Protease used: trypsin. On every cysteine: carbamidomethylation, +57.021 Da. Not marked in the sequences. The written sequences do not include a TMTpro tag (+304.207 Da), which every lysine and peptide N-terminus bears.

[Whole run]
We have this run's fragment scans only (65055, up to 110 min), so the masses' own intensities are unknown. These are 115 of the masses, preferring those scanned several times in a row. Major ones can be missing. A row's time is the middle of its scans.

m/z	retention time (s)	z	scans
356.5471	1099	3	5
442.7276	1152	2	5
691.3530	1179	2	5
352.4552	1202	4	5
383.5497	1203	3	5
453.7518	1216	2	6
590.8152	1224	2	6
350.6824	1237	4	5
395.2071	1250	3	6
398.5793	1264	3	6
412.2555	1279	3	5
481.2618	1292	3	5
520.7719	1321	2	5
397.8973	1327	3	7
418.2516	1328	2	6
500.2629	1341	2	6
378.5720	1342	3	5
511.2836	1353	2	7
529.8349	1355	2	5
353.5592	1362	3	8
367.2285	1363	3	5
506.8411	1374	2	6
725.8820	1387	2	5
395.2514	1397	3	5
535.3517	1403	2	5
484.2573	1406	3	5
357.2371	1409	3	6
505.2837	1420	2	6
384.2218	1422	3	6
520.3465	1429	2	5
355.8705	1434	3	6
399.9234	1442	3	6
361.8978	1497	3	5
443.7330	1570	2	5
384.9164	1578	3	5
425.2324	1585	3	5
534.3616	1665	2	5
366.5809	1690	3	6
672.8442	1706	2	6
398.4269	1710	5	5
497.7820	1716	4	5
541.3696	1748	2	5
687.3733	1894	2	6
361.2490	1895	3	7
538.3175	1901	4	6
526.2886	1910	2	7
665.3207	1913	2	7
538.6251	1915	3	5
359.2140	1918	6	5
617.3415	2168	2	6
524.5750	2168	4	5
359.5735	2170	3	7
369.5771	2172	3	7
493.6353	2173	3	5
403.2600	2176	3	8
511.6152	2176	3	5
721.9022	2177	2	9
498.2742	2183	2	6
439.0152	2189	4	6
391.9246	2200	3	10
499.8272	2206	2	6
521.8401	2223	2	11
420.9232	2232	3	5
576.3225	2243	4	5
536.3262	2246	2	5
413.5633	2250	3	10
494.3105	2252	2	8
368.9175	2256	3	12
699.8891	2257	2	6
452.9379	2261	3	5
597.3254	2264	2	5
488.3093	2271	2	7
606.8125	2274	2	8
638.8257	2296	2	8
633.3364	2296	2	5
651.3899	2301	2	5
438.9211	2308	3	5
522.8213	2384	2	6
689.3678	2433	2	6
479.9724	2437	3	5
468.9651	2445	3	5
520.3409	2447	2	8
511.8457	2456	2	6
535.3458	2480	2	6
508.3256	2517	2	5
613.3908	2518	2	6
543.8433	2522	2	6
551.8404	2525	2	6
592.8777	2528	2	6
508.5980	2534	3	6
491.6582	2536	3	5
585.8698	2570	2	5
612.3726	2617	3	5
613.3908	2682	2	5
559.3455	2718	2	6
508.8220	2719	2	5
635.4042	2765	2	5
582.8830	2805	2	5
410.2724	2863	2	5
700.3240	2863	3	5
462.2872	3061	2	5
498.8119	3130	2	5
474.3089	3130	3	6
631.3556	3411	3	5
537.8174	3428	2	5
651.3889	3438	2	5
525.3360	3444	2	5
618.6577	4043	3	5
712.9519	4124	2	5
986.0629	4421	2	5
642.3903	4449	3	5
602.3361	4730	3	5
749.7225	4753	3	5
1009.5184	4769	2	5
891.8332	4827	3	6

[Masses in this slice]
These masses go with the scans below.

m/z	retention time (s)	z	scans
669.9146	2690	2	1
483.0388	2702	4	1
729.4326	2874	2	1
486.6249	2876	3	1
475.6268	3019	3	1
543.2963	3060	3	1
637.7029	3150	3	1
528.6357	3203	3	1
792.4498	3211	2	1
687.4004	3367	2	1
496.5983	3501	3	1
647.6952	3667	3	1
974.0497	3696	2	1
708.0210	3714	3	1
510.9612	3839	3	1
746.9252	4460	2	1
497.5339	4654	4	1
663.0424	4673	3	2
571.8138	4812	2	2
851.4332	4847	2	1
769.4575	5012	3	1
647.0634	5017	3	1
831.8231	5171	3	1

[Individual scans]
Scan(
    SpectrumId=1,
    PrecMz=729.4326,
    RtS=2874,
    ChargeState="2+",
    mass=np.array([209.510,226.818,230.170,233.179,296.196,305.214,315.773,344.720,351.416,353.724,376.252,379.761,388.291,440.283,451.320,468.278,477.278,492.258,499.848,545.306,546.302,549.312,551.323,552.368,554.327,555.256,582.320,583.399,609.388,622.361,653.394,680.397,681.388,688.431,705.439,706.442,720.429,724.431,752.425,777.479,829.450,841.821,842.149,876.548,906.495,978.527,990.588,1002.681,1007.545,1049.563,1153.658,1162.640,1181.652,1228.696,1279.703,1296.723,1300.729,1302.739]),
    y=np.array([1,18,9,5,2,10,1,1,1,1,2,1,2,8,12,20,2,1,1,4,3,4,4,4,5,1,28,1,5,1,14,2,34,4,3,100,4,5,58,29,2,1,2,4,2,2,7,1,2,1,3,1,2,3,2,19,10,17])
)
Fragment ions:
y4: 706.442
b4: 752.425
b3: 681.388
y5: 777.479
b2: 582.320
b1: 468.278
a3: 653.394
y1: 451.320
tag ion: 305.214
a1: 440.283
y7: 990.588
a2: 554.327
a4: 724.431
y3: 609.388
y4-H2O: 688.431
precursor-H2O^2: 720.429
y2: 552.368
y6: 876.548
b7: 1007.545
b6: 906.495
y4^2: 353.724
y4-H2O^2: 344.720
Assignment: YNVAPGTK
Probability: 99%

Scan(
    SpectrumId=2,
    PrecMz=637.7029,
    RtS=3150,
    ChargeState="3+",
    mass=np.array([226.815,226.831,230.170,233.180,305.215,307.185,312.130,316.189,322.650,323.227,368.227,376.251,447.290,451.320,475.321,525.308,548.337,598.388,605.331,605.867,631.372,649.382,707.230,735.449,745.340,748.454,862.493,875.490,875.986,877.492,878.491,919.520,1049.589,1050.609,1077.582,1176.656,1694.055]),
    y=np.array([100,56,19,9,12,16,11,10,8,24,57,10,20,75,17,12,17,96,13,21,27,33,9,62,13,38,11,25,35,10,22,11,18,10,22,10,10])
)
Fragment ions:
y2: 598.388
y1: 451.320
y3: 735.449
y3^2: 368.227
b5: 748.454
b4: 649.382
b4-H2O: 631.372
b9: 1077.582
b2: 447.290
a9: 1049.589
b3: 548.337
y7^2: 525.308
tag ion: 305.215
b6: 862.493
b7: 919.520
b1: 376.251
b10: 1176.656
Assignment: AATTVNGGTVHFK
Probability: 99%

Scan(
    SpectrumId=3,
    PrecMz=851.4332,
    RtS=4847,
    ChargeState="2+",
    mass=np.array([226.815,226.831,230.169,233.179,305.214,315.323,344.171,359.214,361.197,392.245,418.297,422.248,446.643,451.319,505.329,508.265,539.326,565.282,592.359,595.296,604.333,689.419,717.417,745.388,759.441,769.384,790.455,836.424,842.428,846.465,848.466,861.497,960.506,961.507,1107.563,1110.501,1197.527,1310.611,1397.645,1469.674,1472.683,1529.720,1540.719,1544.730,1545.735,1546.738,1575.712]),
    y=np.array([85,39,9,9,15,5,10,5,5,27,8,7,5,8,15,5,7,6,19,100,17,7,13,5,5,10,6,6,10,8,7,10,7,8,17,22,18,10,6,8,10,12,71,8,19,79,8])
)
Fragment ions:
y4: 595.296
b1: 392.245
y9: 1110.501
b3: 592.359
y10: 1197.527
b8: 1107.563
tag ion: 305.214
b2: 505.329
y11: 1310.611
y2-NH3: 344.171
b6: 861.497
precursor-H2O^2: 842.428
b4: 689.419
b5: 790.455
y3: 508.265
y2: 361.197
Assignment: SISPTAMDSFWR
Probability: 99%

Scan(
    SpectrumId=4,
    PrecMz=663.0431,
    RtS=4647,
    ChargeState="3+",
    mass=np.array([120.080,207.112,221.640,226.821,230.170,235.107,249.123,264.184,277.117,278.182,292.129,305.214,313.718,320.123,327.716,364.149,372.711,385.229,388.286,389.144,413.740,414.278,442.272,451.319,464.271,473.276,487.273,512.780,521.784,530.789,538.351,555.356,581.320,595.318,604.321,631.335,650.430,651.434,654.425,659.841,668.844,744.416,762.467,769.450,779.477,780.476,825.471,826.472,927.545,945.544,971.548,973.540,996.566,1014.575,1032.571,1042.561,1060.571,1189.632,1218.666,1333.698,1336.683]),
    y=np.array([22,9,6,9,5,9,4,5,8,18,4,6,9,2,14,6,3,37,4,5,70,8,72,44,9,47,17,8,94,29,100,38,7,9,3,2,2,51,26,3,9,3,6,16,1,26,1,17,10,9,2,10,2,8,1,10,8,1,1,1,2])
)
Fragment ions:
y2: 538.351
b7-H2O^2: 521.784
b1: 442.272
b5^2: 413.740
y3: 651.434
y1: 451.319
b2: 555.356
b4^2: 385.229
b7^2: 530.789
b3: 654.425
y4: 780.476
imm(F): 120.080
b2^2: 278.182
b5: 826.472
b6^2: 487.273
b4: 769.450
b3^2: 327.716
y5: 927.545
b6: 973.540
b7-H2O: 1042.561
b8-H2O^2: 595.318
y5^2: 464.271
b9^2: 668.844
int. FS: 235.107
int. FS-CO: 207.112
a6: 945.544
a1: 414.278
int. FE: 277.117
y6: 1014.575
b7: 1060.571
y4-H2O: 762.467
b1^2: 221.640
tag ion: 305.214
int. SFE: 364.149
int. GFS: 292.129
int. FE-CO: 249.123
b9-H2O^2: 659.841
b8^2: 604.321
b9: 1336.683
int. DGF: 320.123
y6-H2O: 996.566
a7: 1032.571
b8-H2O: 1189.632
y8: 1218.666
y9: 1333.698
Assignment: HIVDGFSFELSK
Probability: 99%

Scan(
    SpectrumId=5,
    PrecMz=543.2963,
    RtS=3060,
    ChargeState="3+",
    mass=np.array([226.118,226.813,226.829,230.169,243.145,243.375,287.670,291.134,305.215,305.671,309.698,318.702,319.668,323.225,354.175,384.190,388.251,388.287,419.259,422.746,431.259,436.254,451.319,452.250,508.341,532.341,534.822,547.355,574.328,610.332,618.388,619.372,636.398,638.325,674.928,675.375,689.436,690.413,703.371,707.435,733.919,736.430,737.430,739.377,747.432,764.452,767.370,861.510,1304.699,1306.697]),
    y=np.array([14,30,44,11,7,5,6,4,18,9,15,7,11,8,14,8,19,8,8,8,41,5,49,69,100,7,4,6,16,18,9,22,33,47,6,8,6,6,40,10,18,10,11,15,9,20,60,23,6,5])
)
Fragment ions:
y2: 508.341
b1: 452.250
b3: 767.370
y1: 451.319
b2: 638.325
y6^2: 431.259
b3-CH4SO: 703.371
y3: 636.398
y6: 861.510
y3-NH3: 619.372
y5: 764.452
tag ion: 305.215
a2: 610.332
b2-CH4SO: 574.328
a3: 739.377
int. PGA: 226.118
int. PGAQ: 354.175
y4: 707.435
y3-H2O: 618.388
y5-NH3: 747.432
y6-NH3^2: 422.746
y3^2: 318.702
y4-NH3: 690.413
Assignment: M(ox)WEPGAQGK
Probability: 99%

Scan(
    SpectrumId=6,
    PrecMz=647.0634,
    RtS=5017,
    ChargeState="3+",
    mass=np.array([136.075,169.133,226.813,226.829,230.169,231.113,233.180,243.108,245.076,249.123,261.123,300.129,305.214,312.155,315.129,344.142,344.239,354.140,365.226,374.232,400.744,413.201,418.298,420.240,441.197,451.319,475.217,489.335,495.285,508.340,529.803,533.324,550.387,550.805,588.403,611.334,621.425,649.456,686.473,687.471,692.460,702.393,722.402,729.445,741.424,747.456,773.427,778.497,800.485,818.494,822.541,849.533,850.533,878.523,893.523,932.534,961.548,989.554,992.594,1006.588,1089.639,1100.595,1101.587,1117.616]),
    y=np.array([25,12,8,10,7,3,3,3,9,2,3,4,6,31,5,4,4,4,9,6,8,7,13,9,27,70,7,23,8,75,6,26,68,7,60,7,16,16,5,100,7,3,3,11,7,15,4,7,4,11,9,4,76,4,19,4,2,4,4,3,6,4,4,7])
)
Fragment ions:
b4: 687.471
b5: 850.533
y1: 451.319
y2: 550.387
b3: 588.403
int. PVD: 312.155
int. PVDE: 441.197
imm(Y): 136.075
b2: 489.335
y5: 893.523
y3: 649.456
b1: 418.298
a5: 822.541
int. DE: 245.076
y4: 778.497
int. YPVD: 475.217
tag ion: 305.214
y7: 1089.639
int. VDE: 344.142
y6: 992.594
int. YP: 261.123
Assignment: LAVVYPVDEVVK
Probability: 99%
Likely also present: DLLTANGQIFTVQGEAIGK [z=4] - y2 508.340, b2 533.324, y3 621.425, y4 692.460, b4 747.456, b5 818.494, y6 878.523, b6 932.534, b7 989.554, y7 1006.588, b8 1117.616

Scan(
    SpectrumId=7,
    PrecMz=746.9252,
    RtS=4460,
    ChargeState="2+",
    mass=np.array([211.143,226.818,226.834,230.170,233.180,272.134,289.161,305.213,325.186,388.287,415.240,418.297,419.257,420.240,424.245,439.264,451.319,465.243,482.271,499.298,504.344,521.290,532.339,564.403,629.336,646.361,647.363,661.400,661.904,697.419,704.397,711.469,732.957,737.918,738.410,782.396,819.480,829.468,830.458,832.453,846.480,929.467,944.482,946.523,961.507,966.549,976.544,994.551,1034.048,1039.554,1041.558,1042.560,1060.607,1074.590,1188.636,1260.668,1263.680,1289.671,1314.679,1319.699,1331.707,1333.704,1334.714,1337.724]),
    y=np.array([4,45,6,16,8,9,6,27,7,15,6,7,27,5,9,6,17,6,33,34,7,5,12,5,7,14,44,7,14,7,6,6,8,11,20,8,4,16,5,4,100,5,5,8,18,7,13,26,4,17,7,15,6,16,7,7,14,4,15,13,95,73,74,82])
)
Fragment ions:
y7: 846.480
b3: 647.363
y4: 499.298
y4-NH3: 482.271
tag ion: 305.213
b1: 419.257
b6: 994.551
precursor-NH3^2: 738.410
y8: 961.507
b5-H2O: 829.468
y9: 1074.590
y5: 646.361
b6-H2O: 976.544
b2: 532.339
precursor-H2O^2: 737.918
y2-NH3: 272.134
int. PLN: 325.186
a6: 966.549
a2: 504.344
y5-NH3: 629.336
y2: 289.161
y8-NH3: 944.482
b5-NH3: 830.458
Assignment: NLDVTFPLNR
Probability: 99%

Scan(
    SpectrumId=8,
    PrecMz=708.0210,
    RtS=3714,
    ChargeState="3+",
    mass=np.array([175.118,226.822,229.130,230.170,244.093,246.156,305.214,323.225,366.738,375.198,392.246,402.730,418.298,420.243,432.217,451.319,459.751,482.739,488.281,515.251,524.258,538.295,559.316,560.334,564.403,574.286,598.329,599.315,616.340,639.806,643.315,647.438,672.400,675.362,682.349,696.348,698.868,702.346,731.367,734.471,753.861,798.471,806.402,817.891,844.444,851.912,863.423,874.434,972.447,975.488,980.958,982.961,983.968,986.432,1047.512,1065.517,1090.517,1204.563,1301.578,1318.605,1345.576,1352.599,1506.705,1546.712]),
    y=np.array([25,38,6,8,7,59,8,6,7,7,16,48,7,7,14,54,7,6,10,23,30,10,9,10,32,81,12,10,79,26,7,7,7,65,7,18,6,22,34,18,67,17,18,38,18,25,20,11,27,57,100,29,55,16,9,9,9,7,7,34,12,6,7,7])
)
Fragment ions:
b7^2: 574.286
y5: 616.340
b10^2: 753.861
y2: 246.156
y8: 975.488
b4^2: 402.730
b11^2: 817.891
y6: 731.367
y11: 1318.605
b8^2: 639.806
y1: 175.118
y14^2: 851.912
precursor-NH3^3: 702.346
y7: 844.444
b9^2: 696.348
a1: 392.246
y5-H2O: 598.329
b12^2: 874.434
y5-NH3: 599.315
y4: 488.281
y9: 1090.517
b2-NH3: 559.316
tag ion: 305.214
y10: 1204.563
y11-NH3: 1301.578
y3: 375.198
int. DQ: 244.093
b1: 420.243
b3-NH3: 672.400
b5^2: 459.751
b10: 1506.705
y13: 1546.712
y2-NH3: 229.130
Assignment: DRLDNNDMIDQLEAR
Probability: 99%
Likely also present: SPADMGTTMQSM(ox)LK [z=3] - y1 451.319, b3 560.334, y2 564.403, b4 675.362, y4 798.471, b5 806.402, b6 863.423, b8 1065.517

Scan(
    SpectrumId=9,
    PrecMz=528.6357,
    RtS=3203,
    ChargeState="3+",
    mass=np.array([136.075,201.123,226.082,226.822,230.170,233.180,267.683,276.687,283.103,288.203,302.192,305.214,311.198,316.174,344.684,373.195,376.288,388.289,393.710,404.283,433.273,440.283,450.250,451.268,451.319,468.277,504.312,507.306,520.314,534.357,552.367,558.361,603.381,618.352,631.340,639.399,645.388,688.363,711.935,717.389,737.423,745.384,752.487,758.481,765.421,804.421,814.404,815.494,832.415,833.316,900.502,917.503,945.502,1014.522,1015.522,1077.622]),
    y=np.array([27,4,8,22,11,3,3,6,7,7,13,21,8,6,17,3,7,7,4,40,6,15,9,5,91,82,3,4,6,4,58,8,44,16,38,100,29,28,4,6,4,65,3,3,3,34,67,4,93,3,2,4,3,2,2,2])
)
Fragment ions:
y3: 639.399
b5: 832.415
y1: 451.319
b1: 468.277
b5-H2O: 814.404
b4: 745.384
y2: 552.367
b2: 631.340
a5: 804.421
b3: 688.363
imm(Y): 136.075
tag ion: 305.214
a1: 440.283
y3-H2O^2: 311.198
a4: 717.389
y2^2: 276.687
int. SI: 201.123
y2-H2O: 534.357
a6: 917.503
y2-H2O^2: 267.683
b6: 945.502
y4: 752.487
b7-H2O+i: 1015.522
b7-H2O: 1014.522
Assignment: YYGGSISTK
Probability: 99%

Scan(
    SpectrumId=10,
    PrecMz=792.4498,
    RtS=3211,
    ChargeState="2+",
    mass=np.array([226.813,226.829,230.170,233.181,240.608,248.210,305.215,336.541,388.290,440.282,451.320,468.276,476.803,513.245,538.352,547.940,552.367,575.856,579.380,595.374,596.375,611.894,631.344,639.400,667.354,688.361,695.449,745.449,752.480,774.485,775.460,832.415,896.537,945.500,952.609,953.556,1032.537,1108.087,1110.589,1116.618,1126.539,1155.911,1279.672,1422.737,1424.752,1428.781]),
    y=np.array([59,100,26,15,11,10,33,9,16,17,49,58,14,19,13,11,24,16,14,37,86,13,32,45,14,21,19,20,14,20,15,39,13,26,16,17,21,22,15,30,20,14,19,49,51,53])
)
The same neutral mass as scan 9, at another charge and at about the same time. The peaks in common include that scan's b2, b3, b5, b6, y1, y2, y3 and y4.
Fragment ions:
b1: 468.276
y1: 451.320
y3: 639.400
b5: 832.415
tag ion: 305.215
b2: 631.344
y8: 1116.618
b6: 945.500
y2: 552.367
b3: 688.361
b7: 1032.537
a1: 440.282
y7: 953.556
y4: 752.480
y6: 896.537
Assignment: YYGGSISTK
Probability: 99%

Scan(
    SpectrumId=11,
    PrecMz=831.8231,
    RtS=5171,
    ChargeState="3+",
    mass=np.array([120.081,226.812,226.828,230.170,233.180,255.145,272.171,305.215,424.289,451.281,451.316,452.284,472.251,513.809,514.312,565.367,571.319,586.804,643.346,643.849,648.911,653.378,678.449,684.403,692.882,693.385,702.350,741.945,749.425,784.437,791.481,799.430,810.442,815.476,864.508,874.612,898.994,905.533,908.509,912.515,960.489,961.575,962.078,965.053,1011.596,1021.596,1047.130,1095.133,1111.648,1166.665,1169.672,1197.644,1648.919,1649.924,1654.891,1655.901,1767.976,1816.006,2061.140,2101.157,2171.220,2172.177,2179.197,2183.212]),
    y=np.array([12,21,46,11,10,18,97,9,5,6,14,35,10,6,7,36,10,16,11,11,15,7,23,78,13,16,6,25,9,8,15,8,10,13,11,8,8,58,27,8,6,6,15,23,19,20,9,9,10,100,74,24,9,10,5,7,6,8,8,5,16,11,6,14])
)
Fragment ions:
y2: 272.171
y6: 684.403
b11^2: 905.533
b2: 565.367
b1: 452.284
y14^2: 908.509
b8^2: 741.945
y11: 1197.644
y15^2: 965.053
b3: 678.449
y16^2: 1021.596
y2-NH3: 255.145
b12^2: 962.078
b9^2: 791.481
b6^2: 648.911
y12^2: 815.476
imm(F): 120.081
b5: 864.508
b15^2: 1111.648
y5: 571.319
y4: 472.251
b14^2: 1047.130
tag ion: 305.215
y7: 799.430
y14: 1816.006
y8: 912.515
a1: 424.289
Assignment: FILGEKGEVLDIVAEPR
Probability: 99%

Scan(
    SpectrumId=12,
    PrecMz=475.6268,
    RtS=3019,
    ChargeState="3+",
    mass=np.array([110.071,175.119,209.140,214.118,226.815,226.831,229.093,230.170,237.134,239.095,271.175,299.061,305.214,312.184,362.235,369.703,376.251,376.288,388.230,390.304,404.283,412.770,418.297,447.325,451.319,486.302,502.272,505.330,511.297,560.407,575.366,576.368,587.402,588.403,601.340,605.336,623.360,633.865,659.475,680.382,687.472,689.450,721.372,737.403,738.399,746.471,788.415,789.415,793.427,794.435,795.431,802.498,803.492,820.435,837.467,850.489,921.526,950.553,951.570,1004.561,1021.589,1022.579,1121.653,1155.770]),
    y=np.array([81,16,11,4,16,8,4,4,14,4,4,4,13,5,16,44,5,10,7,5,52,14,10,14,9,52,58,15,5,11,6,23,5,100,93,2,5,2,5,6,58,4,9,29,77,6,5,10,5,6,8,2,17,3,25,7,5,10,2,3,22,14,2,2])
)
Fragment ions:
b3: 588.403
y5: 601.340
imm(H): 110.071
y6: 738.399
y4: 502.272
b4: 687.472
b1: 404.283
y6^2: 369.703
y7: 837.467
y9: 1021.589
y1: 175.119
a2: 447.325
int. VH: 237.134
b5^2: 412.770
tag ion: 305.214
int. VH-CO: 209.140
a3: 560.407
y8: 950.553
a1: 376.288
y6-NH3: 721.372
y3: 388.230
y9^2: 511.297
a4: 659.475
int. VN: 214.118
int. NN: 229.093
y9-NH3: 1004.561
y7-NH3: 820.435
Assignment: VAIVHVNNVR
Probability: 99%

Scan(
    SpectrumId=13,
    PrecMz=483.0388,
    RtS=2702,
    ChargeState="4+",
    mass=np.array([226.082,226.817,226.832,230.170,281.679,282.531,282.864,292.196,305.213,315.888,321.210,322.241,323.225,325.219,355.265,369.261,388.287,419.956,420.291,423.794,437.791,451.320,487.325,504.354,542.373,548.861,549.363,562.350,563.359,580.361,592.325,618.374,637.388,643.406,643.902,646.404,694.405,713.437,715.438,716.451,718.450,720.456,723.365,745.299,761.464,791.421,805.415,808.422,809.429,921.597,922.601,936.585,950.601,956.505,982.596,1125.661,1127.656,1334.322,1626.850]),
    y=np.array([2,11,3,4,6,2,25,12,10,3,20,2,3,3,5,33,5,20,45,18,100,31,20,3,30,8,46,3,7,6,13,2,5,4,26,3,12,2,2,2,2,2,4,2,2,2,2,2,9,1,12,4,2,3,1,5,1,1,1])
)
Fragment ions:
b2^2: 437.791
b1^2: 369.261
y1: 451.320
b3^2: 487.325
y4: 694.405
b2^3: 292.196
tag ion: 305.213
y5: 809.429
y2-H2O^2: 281.679
y2: 580.361
y3: 637.388
y2-H2O: 562.350
y6: 956.505
b3^3: 325.219
b5^2: 618.374
y5-H2O: 791.421
Assignment: KHVFDGGEK
Probability: 99%

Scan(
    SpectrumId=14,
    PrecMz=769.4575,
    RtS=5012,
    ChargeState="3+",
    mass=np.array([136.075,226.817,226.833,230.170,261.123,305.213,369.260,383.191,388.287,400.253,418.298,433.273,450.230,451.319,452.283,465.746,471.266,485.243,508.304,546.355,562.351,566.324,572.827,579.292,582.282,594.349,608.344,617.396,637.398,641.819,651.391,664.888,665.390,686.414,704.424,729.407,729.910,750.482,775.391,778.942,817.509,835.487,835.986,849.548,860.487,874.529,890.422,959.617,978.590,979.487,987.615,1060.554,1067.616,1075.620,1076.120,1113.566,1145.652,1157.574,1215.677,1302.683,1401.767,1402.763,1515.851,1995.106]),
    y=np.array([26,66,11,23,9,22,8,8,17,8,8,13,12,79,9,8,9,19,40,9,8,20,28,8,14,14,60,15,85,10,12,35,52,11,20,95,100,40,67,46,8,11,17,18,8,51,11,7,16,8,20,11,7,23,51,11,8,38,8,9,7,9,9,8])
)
Fragment ions:
b7^2+i: 729.910
b7^2: 729.407
y2: 637.398
y1: 451.319
b5^2: 608.344
b6^2+i: 665.390
b8^2: 778.942
b3^2: 508.304
y3: 750.482
b6^2: 664.888
b4^2: 572.827
imm(Y): 136.075
tag ion: 305.213
a3: 987.615
y4: 849.548
b9^2+i: 835.986
y5: 978.590
b9^2: 835.487
b5: 1215.677
b1^2: 369.260
Assignment: KYDEAIEVLWK
Probability: 99%
Likely also present: QIASLGIYPAVDPLDSTSR [z=3] - y4 450.230, b2 546.355, b3 617.396, b4 704.424, y7 775.391, b5 817.509, b6 874.529, y8 890.422, y11 1157.574

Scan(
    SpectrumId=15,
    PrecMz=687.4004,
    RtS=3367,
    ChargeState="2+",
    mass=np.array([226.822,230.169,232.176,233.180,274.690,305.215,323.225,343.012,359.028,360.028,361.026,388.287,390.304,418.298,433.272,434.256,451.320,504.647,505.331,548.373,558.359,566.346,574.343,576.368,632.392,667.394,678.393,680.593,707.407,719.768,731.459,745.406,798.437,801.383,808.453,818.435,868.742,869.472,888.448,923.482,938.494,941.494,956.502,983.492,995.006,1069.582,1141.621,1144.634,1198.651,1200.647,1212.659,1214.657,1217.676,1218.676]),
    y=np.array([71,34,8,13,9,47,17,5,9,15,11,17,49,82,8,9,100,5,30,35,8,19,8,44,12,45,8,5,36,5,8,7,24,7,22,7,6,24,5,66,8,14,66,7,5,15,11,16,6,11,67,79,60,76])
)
Fragment ions:
y1: 451.320
b1: 418.298
y6: 956.502
b6: 923.482
a1: 390.304
tag ion: 305.215
y3: 667.394
b3: 576.368
b4: 707.407
a3: 548.373
b2: 505.331
y4: 798.437
y5: 869.472
b5: 808.453
y2: 566.346
precursor-H2O^2: 678.393
y6-H2O: 938.494
b3-H2O: 558.359
Assignment: ISAMTDK
Probability: 99%

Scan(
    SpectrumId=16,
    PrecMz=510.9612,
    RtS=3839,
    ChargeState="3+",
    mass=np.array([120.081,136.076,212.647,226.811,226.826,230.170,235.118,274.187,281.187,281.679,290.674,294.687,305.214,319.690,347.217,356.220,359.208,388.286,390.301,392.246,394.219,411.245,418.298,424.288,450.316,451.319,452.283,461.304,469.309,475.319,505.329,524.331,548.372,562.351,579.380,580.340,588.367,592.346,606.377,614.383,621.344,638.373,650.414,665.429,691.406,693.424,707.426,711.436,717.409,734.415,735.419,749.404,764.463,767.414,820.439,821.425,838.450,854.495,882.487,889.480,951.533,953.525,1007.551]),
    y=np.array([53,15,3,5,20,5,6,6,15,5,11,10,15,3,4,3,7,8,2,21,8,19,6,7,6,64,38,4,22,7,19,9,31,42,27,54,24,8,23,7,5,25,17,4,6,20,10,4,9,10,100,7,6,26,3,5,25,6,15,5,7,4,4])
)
Fragment ions:
b2: 580.340
imm(F): 120.081
b1: 452.283
y6: 767.414
y7: 838.450
y5: 638.373
b3: 693.424
y3: 411.245
tag ion: 305.214
y4: 524.331
y3-NH3: 394.219
y8: 951.533
y6-H2O: 749.404
a1: 424.288
b4: 764.463
y2: 274.187
y7-NH3: 821.425
y5-NH3: 621.344
a3: 665.429
b6: 1007.551
y5^2: 319.690
y7-H2O: 820.439
Assignment: FQLAENIHVR
Probability: 99%
Likely also present: SLTEFAQK [z=3] - y1 451.319, b2 505.329, y2 579.380, b3 606.377, y3 650.414, b4 735.419, b5 882.487, b6 953.525

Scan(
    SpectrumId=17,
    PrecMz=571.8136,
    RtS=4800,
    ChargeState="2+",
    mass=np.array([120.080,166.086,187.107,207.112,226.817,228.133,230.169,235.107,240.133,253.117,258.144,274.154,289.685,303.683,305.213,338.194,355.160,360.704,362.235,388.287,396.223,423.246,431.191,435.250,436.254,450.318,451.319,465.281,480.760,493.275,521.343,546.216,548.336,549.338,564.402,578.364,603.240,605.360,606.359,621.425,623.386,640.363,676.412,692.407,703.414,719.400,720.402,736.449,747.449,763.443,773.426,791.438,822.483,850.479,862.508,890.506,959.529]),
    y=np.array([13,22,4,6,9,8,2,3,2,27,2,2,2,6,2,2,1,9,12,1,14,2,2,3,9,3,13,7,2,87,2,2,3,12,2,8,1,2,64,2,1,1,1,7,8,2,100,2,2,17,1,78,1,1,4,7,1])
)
Fragment ions:
b4: 720.402
b2: 493.275
b5: 791.438
b3: 606.359
y2: 253.117
y1: 166.086
a5: 763.443
imm(F): 120.080
b1: 362.235
int. IN: 228.133
a3: 578.364
a2: 465.281
b6: 890.506
a4: 692.407
int. VS: 187.107
a6: 862.508
y2-H2O: 235.107
tag ion: 305.213
int. AVS: 258.144
int. AVS-H2O: 240.133
b5-H2O: 773.426
b7-H2O: 959.529
Assignment: GMINAVSF
Probability: 99%

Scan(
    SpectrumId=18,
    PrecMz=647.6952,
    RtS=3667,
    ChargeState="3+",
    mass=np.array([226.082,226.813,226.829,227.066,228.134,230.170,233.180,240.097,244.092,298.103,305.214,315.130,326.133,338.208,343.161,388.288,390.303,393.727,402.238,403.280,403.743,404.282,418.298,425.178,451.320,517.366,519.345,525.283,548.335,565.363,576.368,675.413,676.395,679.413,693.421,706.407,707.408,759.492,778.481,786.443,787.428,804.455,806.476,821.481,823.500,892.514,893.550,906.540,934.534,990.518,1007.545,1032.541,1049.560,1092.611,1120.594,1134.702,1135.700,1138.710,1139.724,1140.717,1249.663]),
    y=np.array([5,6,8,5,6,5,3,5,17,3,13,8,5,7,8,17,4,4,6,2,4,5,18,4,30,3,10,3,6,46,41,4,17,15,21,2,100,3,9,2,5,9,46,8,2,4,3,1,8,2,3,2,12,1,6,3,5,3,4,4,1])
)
Fragment ions:
b4: 707.408
b5: 806.476
y2: 565.363
b3: 576.368
y1: 451.320
y3: 693.421
b1: 418.298
int. QD: 244.092
y3-NH3: 676.395
a4: 679.413
tag ion: 305.214
b7: 1049.560
b2: 519.345
y4-NH3: 804.455
a5: 778.481
b6: 934.534
int. VQD: 343.161
y4: 821.481
int. QDA: 315.130
int. VQ: 228.134
b8: 1120.594
y2-NH3: 548.335
y3-H2O: 675.413
a1: 390.303
y5: 892.514
y6: 1007.545
b7-NH3: 1032.541
y6-NH3: 990.518
a6: 906.540
a8: 1092.611
Assignment: LTGMVQDAQQNK
Probability: 99%

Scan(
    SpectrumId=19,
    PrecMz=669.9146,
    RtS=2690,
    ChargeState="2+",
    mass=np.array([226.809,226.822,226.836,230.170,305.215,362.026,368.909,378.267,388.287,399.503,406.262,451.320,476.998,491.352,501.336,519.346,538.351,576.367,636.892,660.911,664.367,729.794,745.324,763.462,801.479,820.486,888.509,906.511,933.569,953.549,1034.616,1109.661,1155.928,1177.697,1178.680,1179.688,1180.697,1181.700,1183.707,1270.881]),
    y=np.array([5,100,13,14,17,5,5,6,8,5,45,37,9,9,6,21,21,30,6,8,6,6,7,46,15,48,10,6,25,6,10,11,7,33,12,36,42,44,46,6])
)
Fragment ions:
y5: 820.486
y4: 763.462
b1: 406.262
y1: 451.320
b3: 576.367
y6: 933.569
b2: 519.346
y2: 538.351
tag ion: 305.215
b5: 801.479
b6: 888.509
a2: 491.352
precursor-H2O^2: 660.911
a1: 378.267
b2-H2O: 501.336
Assignment: TLGPQSK
Probability: 99%

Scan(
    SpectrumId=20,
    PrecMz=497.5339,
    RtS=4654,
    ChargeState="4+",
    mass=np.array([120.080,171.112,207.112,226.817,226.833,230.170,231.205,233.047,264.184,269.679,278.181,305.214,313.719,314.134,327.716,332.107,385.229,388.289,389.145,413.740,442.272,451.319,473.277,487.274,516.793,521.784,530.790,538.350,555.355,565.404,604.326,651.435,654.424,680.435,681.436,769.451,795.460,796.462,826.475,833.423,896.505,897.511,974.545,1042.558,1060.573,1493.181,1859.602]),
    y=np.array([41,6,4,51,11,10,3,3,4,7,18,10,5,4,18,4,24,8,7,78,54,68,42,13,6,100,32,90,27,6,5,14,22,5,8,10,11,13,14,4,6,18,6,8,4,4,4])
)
The same neutral mass as scan 4, at another charge and at about the same time. The peaks in common include scan 4's b5^2, b6^2, b7, b7^2, b8^2, y1, y2 and y3.
Fragment ions:
b7-H2O^2: 521.784
y2: 538.350
b5^2: 413.740
y1: 451.319
b1: 442.272
imm(F): 120.080
b7^2: 530.790
b2: 555.355
b4^2: 385.229
b3: 654.424
b2^2: 278.181
b3^2: 327.716
b5: 826.475
y3: 651.435
b6^2: 487.274
tag ion: 305.214
b4: 769.451
b7-H2O: 1042.558
y2^2: 269.679
b8^2: 604.326
b7: 1060.573
Assignment: HIVDGFSFELSK
Probability: 99%

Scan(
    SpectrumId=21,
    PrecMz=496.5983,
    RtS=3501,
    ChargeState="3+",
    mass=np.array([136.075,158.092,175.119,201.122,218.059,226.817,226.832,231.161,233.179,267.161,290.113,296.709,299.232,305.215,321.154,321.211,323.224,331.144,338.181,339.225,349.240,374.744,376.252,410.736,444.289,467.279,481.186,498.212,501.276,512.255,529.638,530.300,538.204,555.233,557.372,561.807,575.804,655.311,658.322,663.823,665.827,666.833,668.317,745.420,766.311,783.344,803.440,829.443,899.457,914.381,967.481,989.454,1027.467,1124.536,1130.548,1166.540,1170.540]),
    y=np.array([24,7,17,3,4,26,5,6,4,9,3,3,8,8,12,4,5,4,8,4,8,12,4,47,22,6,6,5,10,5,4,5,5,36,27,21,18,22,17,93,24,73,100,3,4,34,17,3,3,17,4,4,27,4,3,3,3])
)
Fragment ions:
y5: 668.317
b4^2: 410.736
y4: 555.233
y6: 783.344
b2-NH3: 557.372
y8: 1027.467
imm(Y): 136.075
b7^2: 575.804
y7: 914.381
b4-NH3: 803.440
y1: 175.119
y2-NH3: 321.154
tag ion: 305.215
y2: 338.181
y1-NH3: 158.092
b1^2: 231.161
y3-NH3: 481.186
b5^2: 467.279
y4-NH3: 538.204
y3: 498.212
y6-NH3: 766.311
int. LGC: 331.144
int. GC: 218.059
Assignment: RLMDLGCYR
Probability: 99%

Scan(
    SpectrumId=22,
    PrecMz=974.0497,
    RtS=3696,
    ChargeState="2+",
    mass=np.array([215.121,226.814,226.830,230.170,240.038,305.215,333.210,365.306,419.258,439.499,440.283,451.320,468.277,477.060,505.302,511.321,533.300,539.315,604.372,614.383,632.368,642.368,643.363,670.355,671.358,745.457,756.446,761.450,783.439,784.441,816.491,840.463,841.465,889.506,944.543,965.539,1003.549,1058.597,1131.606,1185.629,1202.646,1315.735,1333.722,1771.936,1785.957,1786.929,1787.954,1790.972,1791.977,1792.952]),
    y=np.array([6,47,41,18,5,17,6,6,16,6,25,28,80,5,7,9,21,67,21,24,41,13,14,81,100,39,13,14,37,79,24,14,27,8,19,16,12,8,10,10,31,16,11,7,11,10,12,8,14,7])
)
Fragment ions:
b3: 632.368
b4: 745.457
y7: 1202.646
y1: 451.320
y2: 614.383
b5: 816.491
b2: 533.300
a3: 604.372
b6: 944.543
tag ion: 305.215
y8: 1315.735
precursor-NH3^2: 965.539
b1: 419.258
y3: 761.450
y5: 1003.549
b9: 1333.722
y7-NH3: 1185.629
y6: 1131.606
b7: 1058.597
y4: 889.506
a2: 505.302
Assignment: NNVIAQNQFYK
Probability: 99%

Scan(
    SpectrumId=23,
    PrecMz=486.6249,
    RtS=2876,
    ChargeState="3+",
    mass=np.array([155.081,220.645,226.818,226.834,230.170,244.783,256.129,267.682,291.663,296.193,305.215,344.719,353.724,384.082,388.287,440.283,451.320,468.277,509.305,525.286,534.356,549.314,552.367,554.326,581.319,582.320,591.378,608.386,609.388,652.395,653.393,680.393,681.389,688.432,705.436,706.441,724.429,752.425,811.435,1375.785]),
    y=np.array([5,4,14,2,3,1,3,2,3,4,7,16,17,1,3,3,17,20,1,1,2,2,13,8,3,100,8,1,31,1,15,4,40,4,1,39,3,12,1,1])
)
Same neutral mass as scan 1, at another charge and at about the same time. The peaks in common include that scan's b2, b3, b4, y1, y2, y3, y4 and y4^2.
Fragment ions:
b2: 582.320
b3: 681.389
y4: 706.441
y3: 609.388
b1: 468.277
y1: 451.320
y4^2: 353.724
y4-H2O^2: 344.719
a3: 653.393
y2: 552.367
b4: 752.425
a2: 554.326
y3-H2O: 591.378
tag ion: 305.215
int. PG: 155.081
y3-H2O^2: 296.193
y4-H2O: 688.432
int. PGT: 256.129
a1: 440.283
a4: 724.429
y2-H2O: 534.356
y2-H2O^2: 267.682
Assignment: YNVAPGTK
Probability: 99%

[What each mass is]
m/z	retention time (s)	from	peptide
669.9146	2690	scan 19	TLGPQSK
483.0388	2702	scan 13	KHVFDGGEK
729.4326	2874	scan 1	YNVAPGTK
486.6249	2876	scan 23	YNVAPGTK
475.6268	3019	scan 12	VAIVHVNNVR
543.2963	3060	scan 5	M(ox)WEPGAQGK
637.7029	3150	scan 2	AATTVNGGTVHFK
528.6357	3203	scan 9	YYGGSISTK
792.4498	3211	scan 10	YYGGSISTK
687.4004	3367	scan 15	ISAMTDK
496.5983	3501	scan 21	RLMDLGCYR
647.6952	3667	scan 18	LTGMVQDAQQNK
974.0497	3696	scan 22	NNVIAQNQFYK
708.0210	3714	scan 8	DRLDNNDMIDQLEAR
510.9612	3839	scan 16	FQLAENIHVR
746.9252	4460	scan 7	NLDVTFPLNR
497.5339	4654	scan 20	HIVDGFSFELSK
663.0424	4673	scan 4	HIVDGFSFELSK
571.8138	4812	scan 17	GMINAVSF
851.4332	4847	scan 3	SISPTAMDSFWR
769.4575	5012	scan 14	KYDEAIEVLWK
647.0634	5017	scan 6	LAVVYPVDEVVK
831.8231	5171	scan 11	FILGEKGEVLDIVAEPR